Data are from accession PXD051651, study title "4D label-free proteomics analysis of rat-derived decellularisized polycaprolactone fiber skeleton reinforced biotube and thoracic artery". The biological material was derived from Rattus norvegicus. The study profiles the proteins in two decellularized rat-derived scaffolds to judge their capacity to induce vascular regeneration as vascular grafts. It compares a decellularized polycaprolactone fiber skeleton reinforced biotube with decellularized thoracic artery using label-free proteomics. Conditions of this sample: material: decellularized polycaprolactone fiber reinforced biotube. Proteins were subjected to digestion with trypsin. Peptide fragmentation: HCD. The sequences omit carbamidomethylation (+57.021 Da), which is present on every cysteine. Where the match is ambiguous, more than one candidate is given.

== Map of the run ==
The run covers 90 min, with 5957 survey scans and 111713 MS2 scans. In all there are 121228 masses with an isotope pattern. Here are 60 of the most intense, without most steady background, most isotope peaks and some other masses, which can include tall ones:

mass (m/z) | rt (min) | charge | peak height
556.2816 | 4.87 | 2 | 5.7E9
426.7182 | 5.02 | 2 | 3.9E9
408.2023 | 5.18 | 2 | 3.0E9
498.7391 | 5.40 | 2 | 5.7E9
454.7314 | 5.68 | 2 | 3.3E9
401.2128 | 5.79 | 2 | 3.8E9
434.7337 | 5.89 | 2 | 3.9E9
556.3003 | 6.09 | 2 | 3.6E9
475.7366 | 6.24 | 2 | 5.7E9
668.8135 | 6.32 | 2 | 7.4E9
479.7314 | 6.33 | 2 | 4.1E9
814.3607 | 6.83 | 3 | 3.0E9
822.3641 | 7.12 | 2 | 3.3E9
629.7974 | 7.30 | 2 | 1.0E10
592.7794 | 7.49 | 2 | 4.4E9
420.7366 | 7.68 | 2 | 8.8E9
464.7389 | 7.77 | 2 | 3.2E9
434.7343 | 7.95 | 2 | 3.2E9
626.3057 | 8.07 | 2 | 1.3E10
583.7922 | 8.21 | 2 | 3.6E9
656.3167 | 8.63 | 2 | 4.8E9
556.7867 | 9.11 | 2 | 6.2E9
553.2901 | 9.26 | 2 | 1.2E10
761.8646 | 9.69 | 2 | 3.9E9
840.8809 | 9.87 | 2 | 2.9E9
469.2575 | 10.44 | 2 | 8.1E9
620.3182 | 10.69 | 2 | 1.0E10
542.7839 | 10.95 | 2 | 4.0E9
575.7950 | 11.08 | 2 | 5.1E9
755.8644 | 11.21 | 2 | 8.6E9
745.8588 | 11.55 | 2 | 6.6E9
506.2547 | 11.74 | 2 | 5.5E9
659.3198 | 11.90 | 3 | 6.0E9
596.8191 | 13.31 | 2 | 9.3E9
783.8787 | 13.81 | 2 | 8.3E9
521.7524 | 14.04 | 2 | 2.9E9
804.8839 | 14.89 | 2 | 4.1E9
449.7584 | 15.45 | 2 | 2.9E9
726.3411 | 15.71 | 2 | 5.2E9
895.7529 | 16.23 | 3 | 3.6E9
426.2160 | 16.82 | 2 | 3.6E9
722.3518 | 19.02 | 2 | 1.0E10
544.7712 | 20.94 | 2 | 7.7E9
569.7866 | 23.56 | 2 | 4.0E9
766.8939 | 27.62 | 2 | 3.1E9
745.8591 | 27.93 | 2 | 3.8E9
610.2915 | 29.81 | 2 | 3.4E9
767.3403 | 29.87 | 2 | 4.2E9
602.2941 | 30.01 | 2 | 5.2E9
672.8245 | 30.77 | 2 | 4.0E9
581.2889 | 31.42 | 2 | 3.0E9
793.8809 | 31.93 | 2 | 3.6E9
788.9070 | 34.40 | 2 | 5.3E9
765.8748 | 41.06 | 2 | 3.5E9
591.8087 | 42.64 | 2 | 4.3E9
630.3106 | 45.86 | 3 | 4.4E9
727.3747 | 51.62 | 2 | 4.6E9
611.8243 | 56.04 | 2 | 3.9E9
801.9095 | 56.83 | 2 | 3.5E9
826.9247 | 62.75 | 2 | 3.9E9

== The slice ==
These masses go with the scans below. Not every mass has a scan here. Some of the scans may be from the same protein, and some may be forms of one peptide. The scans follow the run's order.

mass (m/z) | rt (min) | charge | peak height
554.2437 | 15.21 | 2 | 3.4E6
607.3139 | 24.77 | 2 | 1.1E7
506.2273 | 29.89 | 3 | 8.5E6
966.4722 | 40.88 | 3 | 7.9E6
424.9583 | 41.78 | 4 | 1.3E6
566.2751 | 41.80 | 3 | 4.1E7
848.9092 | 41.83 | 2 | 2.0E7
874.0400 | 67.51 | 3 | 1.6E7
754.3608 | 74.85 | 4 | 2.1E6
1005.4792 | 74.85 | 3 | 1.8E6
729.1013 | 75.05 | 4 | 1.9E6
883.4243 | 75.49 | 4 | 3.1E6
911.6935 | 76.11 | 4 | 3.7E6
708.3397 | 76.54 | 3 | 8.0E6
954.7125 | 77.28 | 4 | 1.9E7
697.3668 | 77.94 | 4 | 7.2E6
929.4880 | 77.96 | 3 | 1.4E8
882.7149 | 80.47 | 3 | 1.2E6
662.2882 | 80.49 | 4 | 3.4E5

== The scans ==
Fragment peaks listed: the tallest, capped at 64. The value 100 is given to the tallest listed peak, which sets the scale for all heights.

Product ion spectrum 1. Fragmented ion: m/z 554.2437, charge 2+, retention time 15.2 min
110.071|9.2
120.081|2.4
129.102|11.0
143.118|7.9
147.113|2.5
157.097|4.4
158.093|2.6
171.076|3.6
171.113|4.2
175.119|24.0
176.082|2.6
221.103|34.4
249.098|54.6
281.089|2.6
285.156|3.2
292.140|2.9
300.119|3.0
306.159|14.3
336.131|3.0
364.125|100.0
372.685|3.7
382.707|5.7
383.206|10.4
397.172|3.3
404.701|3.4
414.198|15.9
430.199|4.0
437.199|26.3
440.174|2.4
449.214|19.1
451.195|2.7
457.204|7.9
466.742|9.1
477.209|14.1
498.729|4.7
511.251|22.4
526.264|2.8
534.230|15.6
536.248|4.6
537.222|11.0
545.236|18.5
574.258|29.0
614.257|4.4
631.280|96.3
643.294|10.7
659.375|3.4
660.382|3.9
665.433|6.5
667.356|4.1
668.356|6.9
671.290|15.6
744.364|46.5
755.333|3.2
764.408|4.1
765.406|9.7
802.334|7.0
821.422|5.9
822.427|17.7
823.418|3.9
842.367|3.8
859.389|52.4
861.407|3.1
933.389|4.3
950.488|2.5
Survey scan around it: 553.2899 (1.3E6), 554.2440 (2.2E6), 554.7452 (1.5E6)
Marked peaks: 175.119 is y1 +R | 306.159 is y2 +M | 437.199 is y3 +M | 574.258 is y4 +H | 631.280 is y5 +G | 744.364 is y6 +L | 372.685 is y6^2 | 859.389 is y7 +D | 430.199 is y7^2 | 498.729 is y8^2 +H | 249.098 is b2 +[Gln->pyro-Glu]-QH | 364.125 is b3 +D | 477.209 is b4 +L | 534.230 is b5 +G | 671.290 is b6 +H | 802.334 is b7 +M | 158.093 is y1-NH3 | 614.257 is y5-NH3 | 842.367 is y7-NH3 | 221.103 is a2 | 336.131 is a3 | 449.214 is a4 | 643.294 is a6 | 545.236 is precursor-H2O^2 | 143.118 is LG-CO internal | 171.113 is LG internal | 110.071 is H immonium
Match: [Gln->pyro-Glu]-QHDLGHMMR, near certain
Protein: Fibronectin (Fn1, P04937)

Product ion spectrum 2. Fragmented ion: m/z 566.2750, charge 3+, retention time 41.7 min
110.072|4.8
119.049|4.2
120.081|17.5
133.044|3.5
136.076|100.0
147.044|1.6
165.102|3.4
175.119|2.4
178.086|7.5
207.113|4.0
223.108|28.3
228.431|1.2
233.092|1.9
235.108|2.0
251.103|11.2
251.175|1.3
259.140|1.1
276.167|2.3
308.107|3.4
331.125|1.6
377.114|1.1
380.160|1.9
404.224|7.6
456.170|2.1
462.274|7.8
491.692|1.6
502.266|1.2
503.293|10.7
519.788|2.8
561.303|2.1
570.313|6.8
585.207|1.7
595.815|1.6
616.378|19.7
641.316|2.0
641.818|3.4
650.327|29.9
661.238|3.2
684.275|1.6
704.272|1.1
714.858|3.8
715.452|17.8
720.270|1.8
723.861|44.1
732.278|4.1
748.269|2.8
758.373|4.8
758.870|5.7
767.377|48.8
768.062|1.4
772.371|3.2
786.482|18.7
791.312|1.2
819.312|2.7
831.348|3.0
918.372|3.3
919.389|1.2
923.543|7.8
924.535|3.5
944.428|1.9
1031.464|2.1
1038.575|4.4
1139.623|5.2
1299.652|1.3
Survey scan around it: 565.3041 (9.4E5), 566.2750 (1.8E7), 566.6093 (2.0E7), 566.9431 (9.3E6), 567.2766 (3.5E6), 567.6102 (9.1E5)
Marked peaks: 175.119 is y1 +R | 276.167 is y2 +T | 404.224 is y3 +Q | 503.293 is y4 +V | 616.378 is y5 +L | 715.452 is y6 +V | 786.482 is y7 +A | 923.543 is y8 +H | 462.274 is y8^2 | 1038.575 is y9 +D | 519.788 is y9^2 | 1139.623 is y10 +T | 570.313 is y10^2 | 1299.652 is y11 +C | 650.327 is y11^2 | 723.861 is y12^2 +F | 767.377 is y13^2 +S | 251.103 is b2 +YS | 456.170 is b7^2 | 491.692 is b8^2 +A | 259.140 is y2-NH3 | 561.303 is y10-H2O^2 | 641.316 is y11-H2O^2 | 641.818 is y11-NH3^2 | 714.858 is y12-H2O^2 | 758.373 is y13-H2O^2 | 758.870 is y13-NH3^2 | 233.092 is b2-H2O | 380.160 is b3-H2O | 223.108 is a2 | 207.113 is SF-CO internal | 235.108 is SF internal | 308.107 is FC internal | 377.114 is CTD internal | 110.072 is H immonium | 120.081 is F immonium | 133.044 is C(cam) immonium | 136.076 is Y immonium
Match: YSFCTDHAVLVQTR, near certain
Protein: Fibronectin (Fn1, P04937)

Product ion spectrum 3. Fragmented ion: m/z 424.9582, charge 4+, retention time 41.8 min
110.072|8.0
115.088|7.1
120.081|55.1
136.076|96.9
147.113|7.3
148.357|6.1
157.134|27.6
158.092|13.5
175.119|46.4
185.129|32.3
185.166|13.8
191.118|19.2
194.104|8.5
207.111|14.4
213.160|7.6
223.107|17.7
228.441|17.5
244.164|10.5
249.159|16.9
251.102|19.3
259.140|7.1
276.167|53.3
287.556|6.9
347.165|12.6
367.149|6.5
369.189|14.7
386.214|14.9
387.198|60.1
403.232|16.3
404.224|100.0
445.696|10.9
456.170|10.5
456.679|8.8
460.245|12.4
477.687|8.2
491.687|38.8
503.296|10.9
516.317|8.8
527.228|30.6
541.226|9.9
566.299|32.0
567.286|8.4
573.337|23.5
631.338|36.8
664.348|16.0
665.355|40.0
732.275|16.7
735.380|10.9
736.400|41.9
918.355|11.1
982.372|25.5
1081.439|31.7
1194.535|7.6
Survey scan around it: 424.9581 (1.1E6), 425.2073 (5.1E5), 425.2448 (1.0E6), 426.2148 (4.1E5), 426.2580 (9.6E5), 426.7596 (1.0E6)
The same neutral mass as scan 2, at another charge and at about the same time. Recurring here: scan 2's b2, b7^2, b8^2, y1, y2, y3 and y4.
Marked peaks: 175.119 is y1 +R | 276.167 is y2 +T | 404.224 is y3 +Q | 503.296 is y4 +V | 251.102 is b2 +YS | 456.170 is b7^2 | 982.372 is b8 +A | 491.687 is b8^2 | 1081.439 is b9 +V | 541.226 is b9^2 | 1194.535 is b10 +L | 158.092 is y1-NH3 | 259.140 is y2-NH3 | 386.214 is y3-H2O | 387.198 is y3-NH3 | 194.104 is y3-NH3^2 | 223.107 is a2 | 185.166 is VL-CO internal | 213.160 is VL internal | 110.072 is H immonium | 120.081 is F immonium | 136.076 is Y immonium
Match: YSFCTDHAVLVQTR, near certain
Protein: Fibronectin (Fn1, P04937)

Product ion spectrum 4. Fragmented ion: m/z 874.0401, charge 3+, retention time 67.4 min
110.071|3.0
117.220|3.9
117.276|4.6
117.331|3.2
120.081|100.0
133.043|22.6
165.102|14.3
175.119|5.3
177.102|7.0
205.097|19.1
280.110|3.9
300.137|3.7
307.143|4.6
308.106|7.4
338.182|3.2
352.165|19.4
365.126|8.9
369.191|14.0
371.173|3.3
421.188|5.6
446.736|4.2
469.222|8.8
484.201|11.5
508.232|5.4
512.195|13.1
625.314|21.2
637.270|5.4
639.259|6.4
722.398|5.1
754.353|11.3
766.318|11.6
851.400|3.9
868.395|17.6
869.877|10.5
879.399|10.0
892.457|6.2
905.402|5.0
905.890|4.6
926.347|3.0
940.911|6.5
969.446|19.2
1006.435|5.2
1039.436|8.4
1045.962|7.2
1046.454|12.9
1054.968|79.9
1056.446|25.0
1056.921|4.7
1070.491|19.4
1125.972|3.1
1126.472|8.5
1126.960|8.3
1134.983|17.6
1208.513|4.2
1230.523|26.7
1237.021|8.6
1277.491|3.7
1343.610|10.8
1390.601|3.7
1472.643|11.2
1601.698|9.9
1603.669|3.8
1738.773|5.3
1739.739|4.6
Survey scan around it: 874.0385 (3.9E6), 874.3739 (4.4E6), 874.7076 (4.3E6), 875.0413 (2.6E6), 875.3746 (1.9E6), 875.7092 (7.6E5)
Marked peaks: 175.119 is y1 +R | 338.182 is y2 +Y | 469.222 is y3 +M | 625.314 is y5 +GV | 754.353 is y6 +E | 868.395 is y7 +N | 969.446 is y8 +T | 1070.491 is y9 +T | 1230.523 is y10 +C | 1343.610 is y11 +I | 1472.643 is y12 +E | 1601.698 is y13 +E | 869.877 is y14^2 +H | 905.402 is y15^2 +A | 940.911 is y16^2 +A | 1006.435 is y17^2 +M | 1054.968 is y18^2 +P | 1134.983 is y19^2 +C | 1208.513 is y20^2 +F | 1237.021 is y21^2 +G | 205.097 is b2 +FG | 352.165 is b3 +F | 512.195 is b4 +C | 1277.491 is b11 | 639.259 is b11^2 | 1390.601 is b12 +I | 1045.962 is y18-H2O^2 | 1046.454 is y18-NH3^2 | 1125.972 is y19-H2O^2 | 1126.472 is y19-NH3^2 | 177.102 is a2 | 484.201 is a4 | 280.110 is FC-CO internal | 300.137 is PMA internal | 308.106 is FC internal | 365.126 is GFC internal | 371.173 is PMAA internal | 508.232 is PMAAH internal | 110.071 is H immonium | 120.081 is F immonium | 133.043 is C(cam) immonium
Match: FGFCPMAAHEEICTTNEGVMYR, near certain
Protein: Fibronectin (Fn1, P04937)

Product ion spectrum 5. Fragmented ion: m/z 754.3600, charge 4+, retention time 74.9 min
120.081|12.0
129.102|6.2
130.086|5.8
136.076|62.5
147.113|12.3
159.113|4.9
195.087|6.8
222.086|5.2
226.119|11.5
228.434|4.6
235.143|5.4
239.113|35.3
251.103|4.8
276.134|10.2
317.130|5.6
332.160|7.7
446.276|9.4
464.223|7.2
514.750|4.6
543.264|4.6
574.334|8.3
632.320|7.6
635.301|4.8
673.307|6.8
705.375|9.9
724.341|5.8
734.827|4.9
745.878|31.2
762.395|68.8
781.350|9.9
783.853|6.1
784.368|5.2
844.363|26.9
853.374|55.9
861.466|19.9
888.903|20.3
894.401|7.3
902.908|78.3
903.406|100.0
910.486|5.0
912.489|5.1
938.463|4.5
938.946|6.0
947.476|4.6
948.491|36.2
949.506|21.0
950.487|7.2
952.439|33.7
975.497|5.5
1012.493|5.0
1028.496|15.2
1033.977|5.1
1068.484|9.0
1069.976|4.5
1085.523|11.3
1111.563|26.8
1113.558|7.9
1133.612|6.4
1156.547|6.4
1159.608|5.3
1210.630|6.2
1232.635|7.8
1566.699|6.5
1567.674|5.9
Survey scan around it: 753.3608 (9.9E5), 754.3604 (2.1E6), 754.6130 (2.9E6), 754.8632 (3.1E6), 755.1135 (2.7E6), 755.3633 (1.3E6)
Marked peaks: 147.113 is y1 +K | 446.276 is y3 +WL | 574.334 is y4 +Q | 705.375 is y5 +M | 762.395 is y6 +G | 861.466 is y7 +V | 948.491 is y8 +S | 1111.563 is y9 +Y | 1210.630 is y10 +V | 239.113 is b2 +TH | 464.223 is b4 +PQ | 632.320 is b6 +PA | 673.307 is b12^2 | 781.350 is b14^2 +TD | 853.374 is b16^2 +SG | 902.908 is b17^2 +V | 952.439 is b18^2 +V | 635.301 is b18^3 | 1033.977 is b19^2 +Y | 129.102 is y1-H2O | 130.086 is y1-NH3 | 543.264 is b5-H2O | 1068.484 is b10-H2O | 844.363 is b16-H2O^2 | 894.401 is b17-NH3^2 | 195.087 is GH internal | 226.119 is PQ internal | 251.103 is YS internal | 317.130 is GMQ internal | 332.160 is APY internal | 136.076 is Y immonium | 903.406 is b17^2 13C
Match: THPQPAPYGHCVTDSGVVYSVGMQWLK, near certain
Protein: Fibronectin (Fn1, P04937)

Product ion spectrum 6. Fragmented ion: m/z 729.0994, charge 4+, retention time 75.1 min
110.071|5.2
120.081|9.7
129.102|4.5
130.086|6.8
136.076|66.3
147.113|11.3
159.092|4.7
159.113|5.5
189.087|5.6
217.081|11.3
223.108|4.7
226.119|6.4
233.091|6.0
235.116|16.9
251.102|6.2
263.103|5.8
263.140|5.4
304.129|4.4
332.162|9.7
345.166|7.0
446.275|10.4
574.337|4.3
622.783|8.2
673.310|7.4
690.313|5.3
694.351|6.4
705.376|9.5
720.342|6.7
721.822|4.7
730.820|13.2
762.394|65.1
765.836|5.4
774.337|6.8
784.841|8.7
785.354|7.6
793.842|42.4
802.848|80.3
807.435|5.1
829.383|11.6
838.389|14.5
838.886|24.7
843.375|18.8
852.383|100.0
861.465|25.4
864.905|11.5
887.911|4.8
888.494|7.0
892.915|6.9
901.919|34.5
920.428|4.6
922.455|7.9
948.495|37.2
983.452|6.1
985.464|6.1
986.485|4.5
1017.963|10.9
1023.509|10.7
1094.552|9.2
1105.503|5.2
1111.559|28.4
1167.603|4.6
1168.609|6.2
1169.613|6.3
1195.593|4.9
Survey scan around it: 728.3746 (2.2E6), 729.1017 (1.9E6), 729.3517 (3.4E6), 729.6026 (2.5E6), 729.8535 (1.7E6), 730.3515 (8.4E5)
Against scan 5, the neutral mass is about 101.04 Da lighter. Shared peaks include scan 5's y1, y3, y4, y5, y6, y7, y8 and y9. Shifted by that mass, divided by the ion's charge: scan 5's b12^2 to 622.783 (b11^2 here), b14^2 to 730.820 (b13^2 here), b16^2 to 802.848 (b15^2 here), b17^2 to 852.383 (b16^2 here), b18^2 to 901.919 (b17^2 here).
Marked peaks: 147.113 is y1 +K | 446.275 is y3 +WL | 574.337 is y4 +Q | 705.376 is y5 +M | 762.394 is y6 +G | 861.465 is y7 +V | 948.495 is y8 +S | 1111.559 is y9 +Y | 235.116 is b2 +HP | 985.464 is b9 | 622.783 is b11^2 +CV | 673.310 is b12^2 +T | 730.820 is b13^2 +D | 774.337 is b14^2 +S | 802.848 is b15^2 +G | 852.383 is b16^2 +V | 901.919 is b17^2 +V | 983.452 is b18^2 +Y | 129.102 is y1-H2O | 130.086 is y1-NH3 | 345.166 is b3-H2O | 721.822 is b13-H2O^2 | 793.842 is b15-H2O^2 | 843.375 is b16-H2O^2 | 892.915 is b17-H2O^2 | 1017.963 is b19-H2O^2 | 189.087 is TD-CO internal | 217.081 is TD internal | 223.108 is YS-CO internal | 226.119 is PQ internal | 233.091 is YS-H2O internal | 251.102 is YS internal | 263.140 is VY internal | 332.162 is APY internal | 110.071 is H immonium | 136.076 is Y immonium | 159.092 is W immonium
Match: HPQPAPYGHCVTDSGVVYSVGMQWLK, near certain
Protein: Fibronectin (Fn1, P04937)

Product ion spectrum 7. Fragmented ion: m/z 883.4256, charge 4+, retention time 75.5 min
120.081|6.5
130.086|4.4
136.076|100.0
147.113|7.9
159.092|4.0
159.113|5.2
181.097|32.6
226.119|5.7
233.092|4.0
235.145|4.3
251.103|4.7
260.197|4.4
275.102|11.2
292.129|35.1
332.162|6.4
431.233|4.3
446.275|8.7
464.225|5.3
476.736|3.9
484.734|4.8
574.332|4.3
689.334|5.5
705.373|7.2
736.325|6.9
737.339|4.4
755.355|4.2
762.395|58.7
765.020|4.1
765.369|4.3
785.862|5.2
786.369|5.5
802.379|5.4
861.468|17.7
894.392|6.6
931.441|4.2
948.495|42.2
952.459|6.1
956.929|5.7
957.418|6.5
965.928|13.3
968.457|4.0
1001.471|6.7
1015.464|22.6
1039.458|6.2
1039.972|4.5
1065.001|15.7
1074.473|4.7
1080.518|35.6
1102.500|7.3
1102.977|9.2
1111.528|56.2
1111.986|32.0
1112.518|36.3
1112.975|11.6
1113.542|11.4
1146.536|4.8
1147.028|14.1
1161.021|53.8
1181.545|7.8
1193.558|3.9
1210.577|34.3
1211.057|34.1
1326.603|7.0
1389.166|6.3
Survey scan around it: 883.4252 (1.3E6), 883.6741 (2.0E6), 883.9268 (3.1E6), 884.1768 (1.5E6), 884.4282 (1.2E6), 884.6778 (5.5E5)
Against scan 5, this peptide measures about 516.26 Da heavier. Shared peaks include scan 5's y1, y3, y4, y5, y6, y7 and y8. Moved by the same mass, divided by the ion's charge: that scan's b17^2 to 1161.021 (b21^2 here).
Marked peaks: 147.113 is y1 +K | 260.197 is y2 +L | 446.275 is y3 +W | 574.332 is y4 +Q | 705.373 is y5 +M | 762.395 is y6 +G | 861.468 is y7 +V | 431.233 is y7^2 | 948.495 is y8 +S | 689.334 is y18^3 | 1080.518 is y29^3 | 292.129 is b2 +YQ | 755.355 is b6 | 1039.458 is b18^2 | 1161.021 is b21^2 +SGV | 130.086 is y1-NH3 | 275.102 is b2-NH3 | 737.339 is b6-H2O | 1074.473 is b19-NH3^2 | 1102.500 is b20-H2O^2 | 1102.977 is b20-NH3^2 | 1326.603 is b24-H2O^2 | 226.119 is QP internal | 233.092 is YS-H2O internal | 251.103 is YS internal | 332.162 is APY internal | 464.225 is PQTH internal | 136.076 is Y immonium | 159.092 is W immonium
Match: YQPQTHPQPAPYGHCVTDSGVVYSVGMQWLK, very likely
Protein: Fibronectin (Fn1, P04937)

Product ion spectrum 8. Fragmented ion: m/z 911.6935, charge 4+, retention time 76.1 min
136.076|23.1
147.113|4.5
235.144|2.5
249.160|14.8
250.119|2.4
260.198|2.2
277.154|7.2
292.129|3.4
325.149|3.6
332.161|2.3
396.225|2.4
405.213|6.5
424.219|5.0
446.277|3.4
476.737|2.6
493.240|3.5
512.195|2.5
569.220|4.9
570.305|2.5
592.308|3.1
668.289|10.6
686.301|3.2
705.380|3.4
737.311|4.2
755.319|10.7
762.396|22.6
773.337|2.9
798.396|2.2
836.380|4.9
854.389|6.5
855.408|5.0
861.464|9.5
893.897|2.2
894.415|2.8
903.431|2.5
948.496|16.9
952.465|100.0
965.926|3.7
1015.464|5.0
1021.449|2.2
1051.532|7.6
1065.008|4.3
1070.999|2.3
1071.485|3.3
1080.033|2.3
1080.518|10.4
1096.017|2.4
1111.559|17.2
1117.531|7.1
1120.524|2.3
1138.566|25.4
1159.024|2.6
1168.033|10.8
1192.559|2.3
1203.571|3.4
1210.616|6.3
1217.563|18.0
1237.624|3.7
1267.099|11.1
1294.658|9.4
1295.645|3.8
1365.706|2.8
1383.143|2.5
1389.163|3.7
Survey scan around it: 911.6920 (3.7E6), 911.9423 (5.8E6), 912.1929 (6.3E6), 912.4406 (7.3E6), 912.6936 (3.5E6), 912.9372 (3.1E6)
Compared with scan 7, the neutral mass is about 113.07 Da heavier. Shared peaks include scan 7's y1, y2, y3, y5, y6, y7, y8 and y29^3. Shifted by that mass, divided by the ion's charge: scan 7's b21^2 to 1217.563 (b22^2 here).
Marked peaks: 147.113 is y1 +K | 260.198 is y2 +L | 446.277 is y3 +W | 705.380 is y5 +MQ | 762.396 is y6 +G | 861.464 is y7 +V | 948.496 is y8 +S | 1111.559 is y9 +Y | 1080.518 is y29^3 | 277.154 is b2 +IY | 405.213 is b3 +Q | 1168.033 is b21^2 | 1217.563 is b22^2 +V | 1267.099 is b23^2 +V | 1159.024 is b21-H2O^2 | 1383.143 is b25-H2O^2 | 249.160 is a2 | 332.161 is APY internal | 136.076 is Y immonium
Match: IYQPQTHPQPAPYGHCVTDSGVVYSVGMQWLK, very likely
Protein: Fibronectin (Fn1, P04937)

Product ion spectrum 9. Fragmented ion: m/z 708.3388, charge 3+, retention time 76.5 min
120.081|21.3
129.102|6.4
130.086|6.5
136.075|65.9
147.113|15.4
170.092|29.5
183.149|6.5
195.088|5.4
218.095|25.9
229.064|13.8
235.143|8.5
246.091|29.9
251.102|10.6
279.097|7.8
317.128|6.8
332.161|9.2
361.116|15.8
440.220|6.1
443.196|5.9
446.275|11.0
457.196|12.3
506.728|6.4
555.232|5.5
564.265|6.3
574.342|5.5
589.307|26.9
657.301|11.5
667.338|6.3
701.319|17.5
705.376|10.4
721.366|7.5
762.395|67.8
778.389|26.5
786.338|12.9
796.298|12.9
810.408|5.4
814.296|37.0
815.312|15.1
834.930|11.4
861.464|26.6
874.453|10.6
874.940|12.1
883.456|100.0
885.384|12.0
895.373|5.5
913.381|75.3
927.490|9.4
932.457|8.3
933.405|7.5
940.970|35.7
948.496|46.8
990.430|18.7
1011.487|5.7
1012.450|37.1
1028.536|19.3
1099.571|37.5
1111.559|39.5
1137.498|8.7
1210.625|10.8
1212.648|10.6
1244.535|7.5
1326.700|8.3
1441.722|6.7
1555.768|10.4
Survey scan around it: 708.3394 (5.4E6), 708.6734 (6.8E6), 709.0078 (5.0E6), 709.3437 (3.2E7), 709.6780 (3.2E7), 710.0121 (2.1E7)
Compared with scan 6, this peptide measures about 790.37 Da lighter. Recurring here: scan 6's y1, y3, y5, y6, y7, y8 and y9. Moved by the same mass, divided by the ion's charge: scan 6's b9 to 195.088 (b2 here), b16^2 to 457.196 (b9^2 here), b17^2 to 506.728 (b10^2 here).
Marked peaks: 147.113 is y1 +K | 446.275 is y3 +WL | 705.376 is y5 +MQ | 762.395 is y6 +G | 861.464 is y7 +V | 948.496 is y8 +S | 1111.559 is y9 +Y | 1210.625 is y10 +V | 195.088 is b2 +GH | 555.232 is b5 +CVT | 913.381 is b9 | 457.196 is b9^2 | 1012.450 is b10 +V | 506.728 is b10^2 | 129.102 is y1-H2O | 130.086 is y1-NH3 | 796.298 is b8-H2O | 895.373 is b9-H2O | 1244.535 is b12-H2O | 885.384 is a9 | 251.102 is YS internal | 317.128 is GMQ internal | 136.075 is Y immonium
Match: GHCVTDSGVVYSVGMQWLK, near certain
Protein: Fibronectin (Fn1, P04937)

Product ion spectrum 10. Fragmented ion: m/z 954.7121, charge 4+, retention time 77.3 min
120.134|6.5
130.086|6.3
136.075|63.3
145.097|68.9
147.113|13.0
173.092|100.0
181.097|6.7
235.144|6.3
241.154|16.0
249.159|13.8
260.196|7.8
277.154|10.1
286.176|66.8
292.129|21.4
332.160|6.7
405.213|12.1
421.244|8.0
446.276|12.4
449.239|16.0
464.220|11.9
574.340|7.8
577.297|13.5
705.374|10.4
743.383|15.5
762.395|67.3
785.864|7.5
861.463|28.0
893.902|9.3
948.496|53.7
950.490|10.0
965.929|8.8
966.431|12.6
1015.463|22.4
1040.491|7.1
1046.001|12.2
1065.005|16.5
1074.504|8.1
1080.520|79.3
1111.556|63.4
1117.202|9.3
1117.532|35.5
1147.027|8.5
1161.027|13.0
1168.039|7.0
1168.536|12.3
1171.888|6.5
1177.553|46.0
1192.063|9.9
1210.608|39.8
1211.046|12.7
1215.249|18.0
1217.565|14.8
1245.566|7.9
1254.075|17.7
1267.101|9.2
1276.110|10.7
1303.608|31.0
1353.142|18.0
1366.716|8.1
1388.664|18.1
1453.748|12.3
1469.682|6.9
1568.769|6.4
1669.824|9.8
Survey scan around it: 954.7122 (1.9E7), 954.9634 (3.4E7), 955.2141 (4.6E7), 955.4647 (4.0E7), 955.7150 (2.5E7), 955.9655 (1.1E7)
Against scan 8, the neutral mass is about 172.07 Da heavier. Recurring here: that scan's y2, y3, y5, y6, y7, y8, y9 and y29^3. Moved by the same mass, divided by the ion's charge: that scan's b2 to 449.239 (b4 here), b3 to 577.297 (b5 here), b21^2 to 1254.075 (b23^2 here), b22^2 to 1303.608 (b24^2 here), b23^2 to 1353.142 (b25^2 here).
Marked peaks: 147.113 is y1 +K | 260.196 is y2 +L | 446.276 is y3 +W | 705.374 is y5 +MQ | 762.395 is y6 +G | 861.463 is y7 +V | 948.496 is y8 +S | 1111.556 is y9 +Y | 1366.716 is y12 +GVV | 1453.748 is y13 +S | 1568.769 is y14 +D | 1669.824 is y15 +T | 1192.063 is y21^2 | 1276.110 is y23^2 +PA | 1388.664 is y25^2 +PQ | 1080.520 is y29^3 | 1177.553 is y31^3 +YQ | 1215.249 is y32^3 +I | 173.092 is b2 +TA | 286.176 is b3 +I | 449.239 is b4 +Y | 577.297 is b5 +Q | 1254.075 is b23^2 | 1303.608 is b24^2 +V | 1353.142 is b25^2 +V | 130.086 is y1-NH3 | 1267.101 is y23-H2O^2 | 1015.463 is b18-H2O^2 | 1065.005 is b19-H2O^2 | 1245.566 is b23-NH3^2 | 1469.682 is b27-NH3^2 | 145.097 is a2 | 421.244 is a4 | 249.159 is IY-CO internal | 277.154 is IY internal | 292.129 is YQ internal | 332.160 is APY internal | 405.213 is IYQ internal | 136.075 is Y immonium
Match: TAIYQPQTHPQPAPYGHCVTDSGVVYSVGMQWLK, near certain
Protein: Fibronectin (Fn1, P04937)

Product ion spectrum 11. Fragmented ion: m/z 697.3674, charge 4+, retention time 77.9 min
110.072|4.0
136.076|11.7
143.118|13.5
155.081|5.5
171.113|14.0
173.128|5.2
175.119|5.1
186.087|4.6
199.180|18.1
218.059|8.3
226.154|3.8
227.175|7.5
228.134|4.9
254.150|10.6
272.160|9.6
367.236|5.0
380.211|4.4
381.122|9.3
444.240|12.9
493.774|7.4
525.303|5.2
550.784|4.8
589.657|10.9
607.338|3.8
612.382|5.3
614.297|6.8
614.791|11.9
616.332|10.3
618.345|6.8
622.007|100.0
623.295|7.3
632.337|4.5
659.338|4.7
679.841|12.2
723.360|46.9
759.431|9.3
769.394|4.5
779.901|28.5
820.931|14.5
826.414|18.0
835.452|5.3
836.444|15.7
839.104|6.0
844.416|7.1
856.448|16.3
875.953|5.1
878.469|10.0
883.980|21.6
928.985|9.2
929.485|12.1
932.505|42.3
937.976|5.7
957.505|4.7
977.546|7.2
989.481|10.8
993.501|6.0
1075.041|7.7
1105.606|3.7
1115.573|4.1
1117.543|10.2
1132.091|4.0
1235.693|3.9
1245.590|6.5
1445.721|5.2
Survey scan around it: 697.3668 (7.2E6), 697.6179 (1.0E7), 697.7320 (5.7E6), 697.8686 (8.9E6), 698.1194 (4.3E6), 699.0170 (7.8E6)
Marked peaks: 175.119 is y1 +R | 632.337 is y5 | 769.394 is y6 +H | 826.414 is y7 +G | 989.481 is y8 +Y | 1117.543 is y9 +Q | 1245.590 is y10 +Q | 623.295 is y10^2 | 679.841 is y11^2 +I | 1445.721 is y12 +S | 723.360 is y12^2 | 779.901 is y13^2 +I | 836.444 is y14^2 +L | 928.985 is y16^2 +GQ | 993.501 is y17^2 +E | 1075.041 is y18^2 +Y | 839.104 is y22^3 | 171.113 is b2 +GL | 272.160 is b3 +T | 525.303 is b6 +PGV | 1115.573 is b11 | 614.297 is y10-H2O^2 | 614.791 is y10-NH3^2 | 254.150 is b3-H2O | 143.118 is a2 | 929.485 is precursor^3 | 155.081 is PG internal | 186.087 is GQ internal | 199.180 is LI-CO internal | 227.175 is LI internal | 367.236 is PGVI internal | 659.338 is PGVIYE internal | 110.072 is H immonium | 136.076 is Y immonium
Match: GLTPGVIYEGQLISIQQYGHQEVTR, near certain
Protein: Fibronectin (Fn1, P04937)

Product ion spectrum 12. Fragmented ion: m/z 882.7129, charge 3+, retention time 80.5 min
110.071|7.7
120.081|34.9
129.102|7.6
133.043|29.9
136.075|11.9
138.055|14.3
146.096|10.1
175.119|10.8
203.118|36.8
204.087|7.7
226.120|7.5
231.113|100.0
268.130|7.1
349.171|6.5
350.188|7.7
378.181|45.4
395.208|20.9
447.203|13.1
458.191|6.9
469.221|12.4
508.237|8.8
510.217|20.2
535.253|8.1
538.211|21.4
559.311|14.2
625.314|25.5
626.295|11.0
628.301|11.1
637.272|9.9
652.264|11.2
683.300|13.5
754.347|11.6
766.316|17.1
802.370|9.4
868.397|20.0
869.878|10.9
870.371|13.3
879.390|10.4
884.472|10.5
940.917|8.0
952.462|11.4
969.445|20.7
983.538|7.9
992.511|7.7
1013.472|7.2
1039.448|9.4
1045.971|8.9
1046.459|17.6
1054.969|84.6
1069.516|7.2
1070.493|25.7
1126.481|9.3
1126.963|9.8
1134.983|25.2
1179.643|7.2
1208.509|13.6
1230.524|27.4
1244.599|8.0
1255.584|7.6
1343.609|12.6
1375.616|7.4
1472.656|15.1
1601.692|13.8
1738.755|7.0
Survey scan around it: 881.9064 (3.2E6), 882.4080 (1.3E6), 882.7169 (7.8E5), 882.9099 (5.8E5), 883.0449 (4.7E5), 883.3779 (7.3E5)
Against scan 4, this peptide measures about 26.02 Da heavier. Recurring here: that scan's y11, y12, y13, y14^2, y16^2, y18^2, y19^2 and y20^2. Shifted by that mass, divided by the ion's charge: that scan's b2 to 231.113, b3 to 378.181, b4 to 538.211, b11^2 to 652.264.
Marked peaks: 175.119 is y1 +R | 469.221 is y3 +MY | 625.314 is y5 +GV | 868.397 is y7 +NE | 969.445 is y8 +T | 1070.493 is y9 +T | 1230.524 is y10 +C | 1343.609 is y11 +I | 1472.656 is y12 +E | 1601.692 is y13 +E | 1738.755 is y14 +H | 869.878 is y14^2 | 940.917 is y16^2 +AA | 1054.969 is y18^2 +PM | 1134.983 is y19^2 +C | 1208.509 is y20^2 +F | 231.113 is b2 +[Delta:H(2)C(2)]-FG | 378.181 is b3 +F | 538.211 is b4 +C | 652.264 is b11^2 | 1046.459 is y18-NH3^2 | 146.096 is a1 | 203.118 is a2 | 350.188 is a3 | 510.217 is a4 | 508.237 is PMAAH internal | 637.272 is PMAAHE internal | 110.071 is H immonium | 120.081 is F immonium | 133.043 is C(cam) immonium | 136.075 is Y immonium
Match: [Delta:H(2)C(2)]-FGFCPMAAHEEICTTNEGVMYR, very likely
Protein: Fibronectin (Fn1, P04937)

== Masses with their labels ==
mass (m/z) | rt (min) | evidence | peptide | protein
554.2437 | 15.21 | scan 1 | [Gln->pyro-Glu]-QHDLGHMMR | Fn1
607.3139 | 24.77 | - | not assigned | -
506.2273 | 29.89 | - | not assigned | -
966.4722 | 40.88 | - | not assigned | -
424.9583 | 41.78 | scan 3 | YSFCTDHAVLVQTR | Fn1
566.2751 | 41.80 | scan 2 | YSFCTDHAVLVQTR | Fn1
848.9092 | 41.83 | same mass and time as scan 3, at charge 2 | YSFCTDHAVLVQTR | Fn1
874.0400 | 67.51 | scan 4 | FGFCPMAAHEEICTTNEGVMYR | Fn1
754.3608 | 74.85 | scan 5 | THPQPAPYGHCVTDSGVVYSVGMQWLK | Fn1
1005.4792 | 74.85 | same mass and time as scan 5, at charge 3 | THPQPAPYGHCVTDSGVVYSVGMQWLK | Fn1
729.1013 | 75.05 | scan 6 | HPQPAPYGHCVTDSGVVYSVGMQWLK | Fn1
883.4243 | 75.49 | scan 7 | YQPQTHPQPAPYGHCVTDSGVVYSVGMQWLK | Fn1
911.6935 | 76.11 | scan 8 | IYQPQTHPQPAPYGHCVTDSGVVYSVGMQWLK | Fn1
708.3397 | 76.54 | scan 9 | GHCVTDSGVVYSVGMQWLK | Fn1
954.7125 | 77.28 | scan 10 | TAIYQPQTHPQPAPYGHCVTDSGVVYSVGMQWLK | Fn1
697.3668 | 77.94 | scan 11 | GLTPGVIYEGQLISIQQYGHQEVTR | Fn1
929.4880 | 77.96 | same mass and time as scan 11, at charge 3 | GLTPGVIYEGQLISIQQYGHQEVTR | Fn1
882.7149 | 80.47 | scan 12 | [Delta:H(2)C(2)]-FGFCPMAAHEEICTTNEGVMYR | Fn1
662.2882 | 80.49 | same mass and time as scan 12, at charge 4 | [Delta:H(2)C(2)]-FGFCPMAAHEEICTTNEGVMYR | Fn1

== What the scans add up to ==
- Scans 1, 2, 3, 4, 5, 6, 7, 8, 9, 10, 11 and 12: 10 peptides of Fibronectin (Fn1, P04937). These scans cover residues 291-324, 398-411, 458-479, 487-495 and 670-694 of its 2477 residues.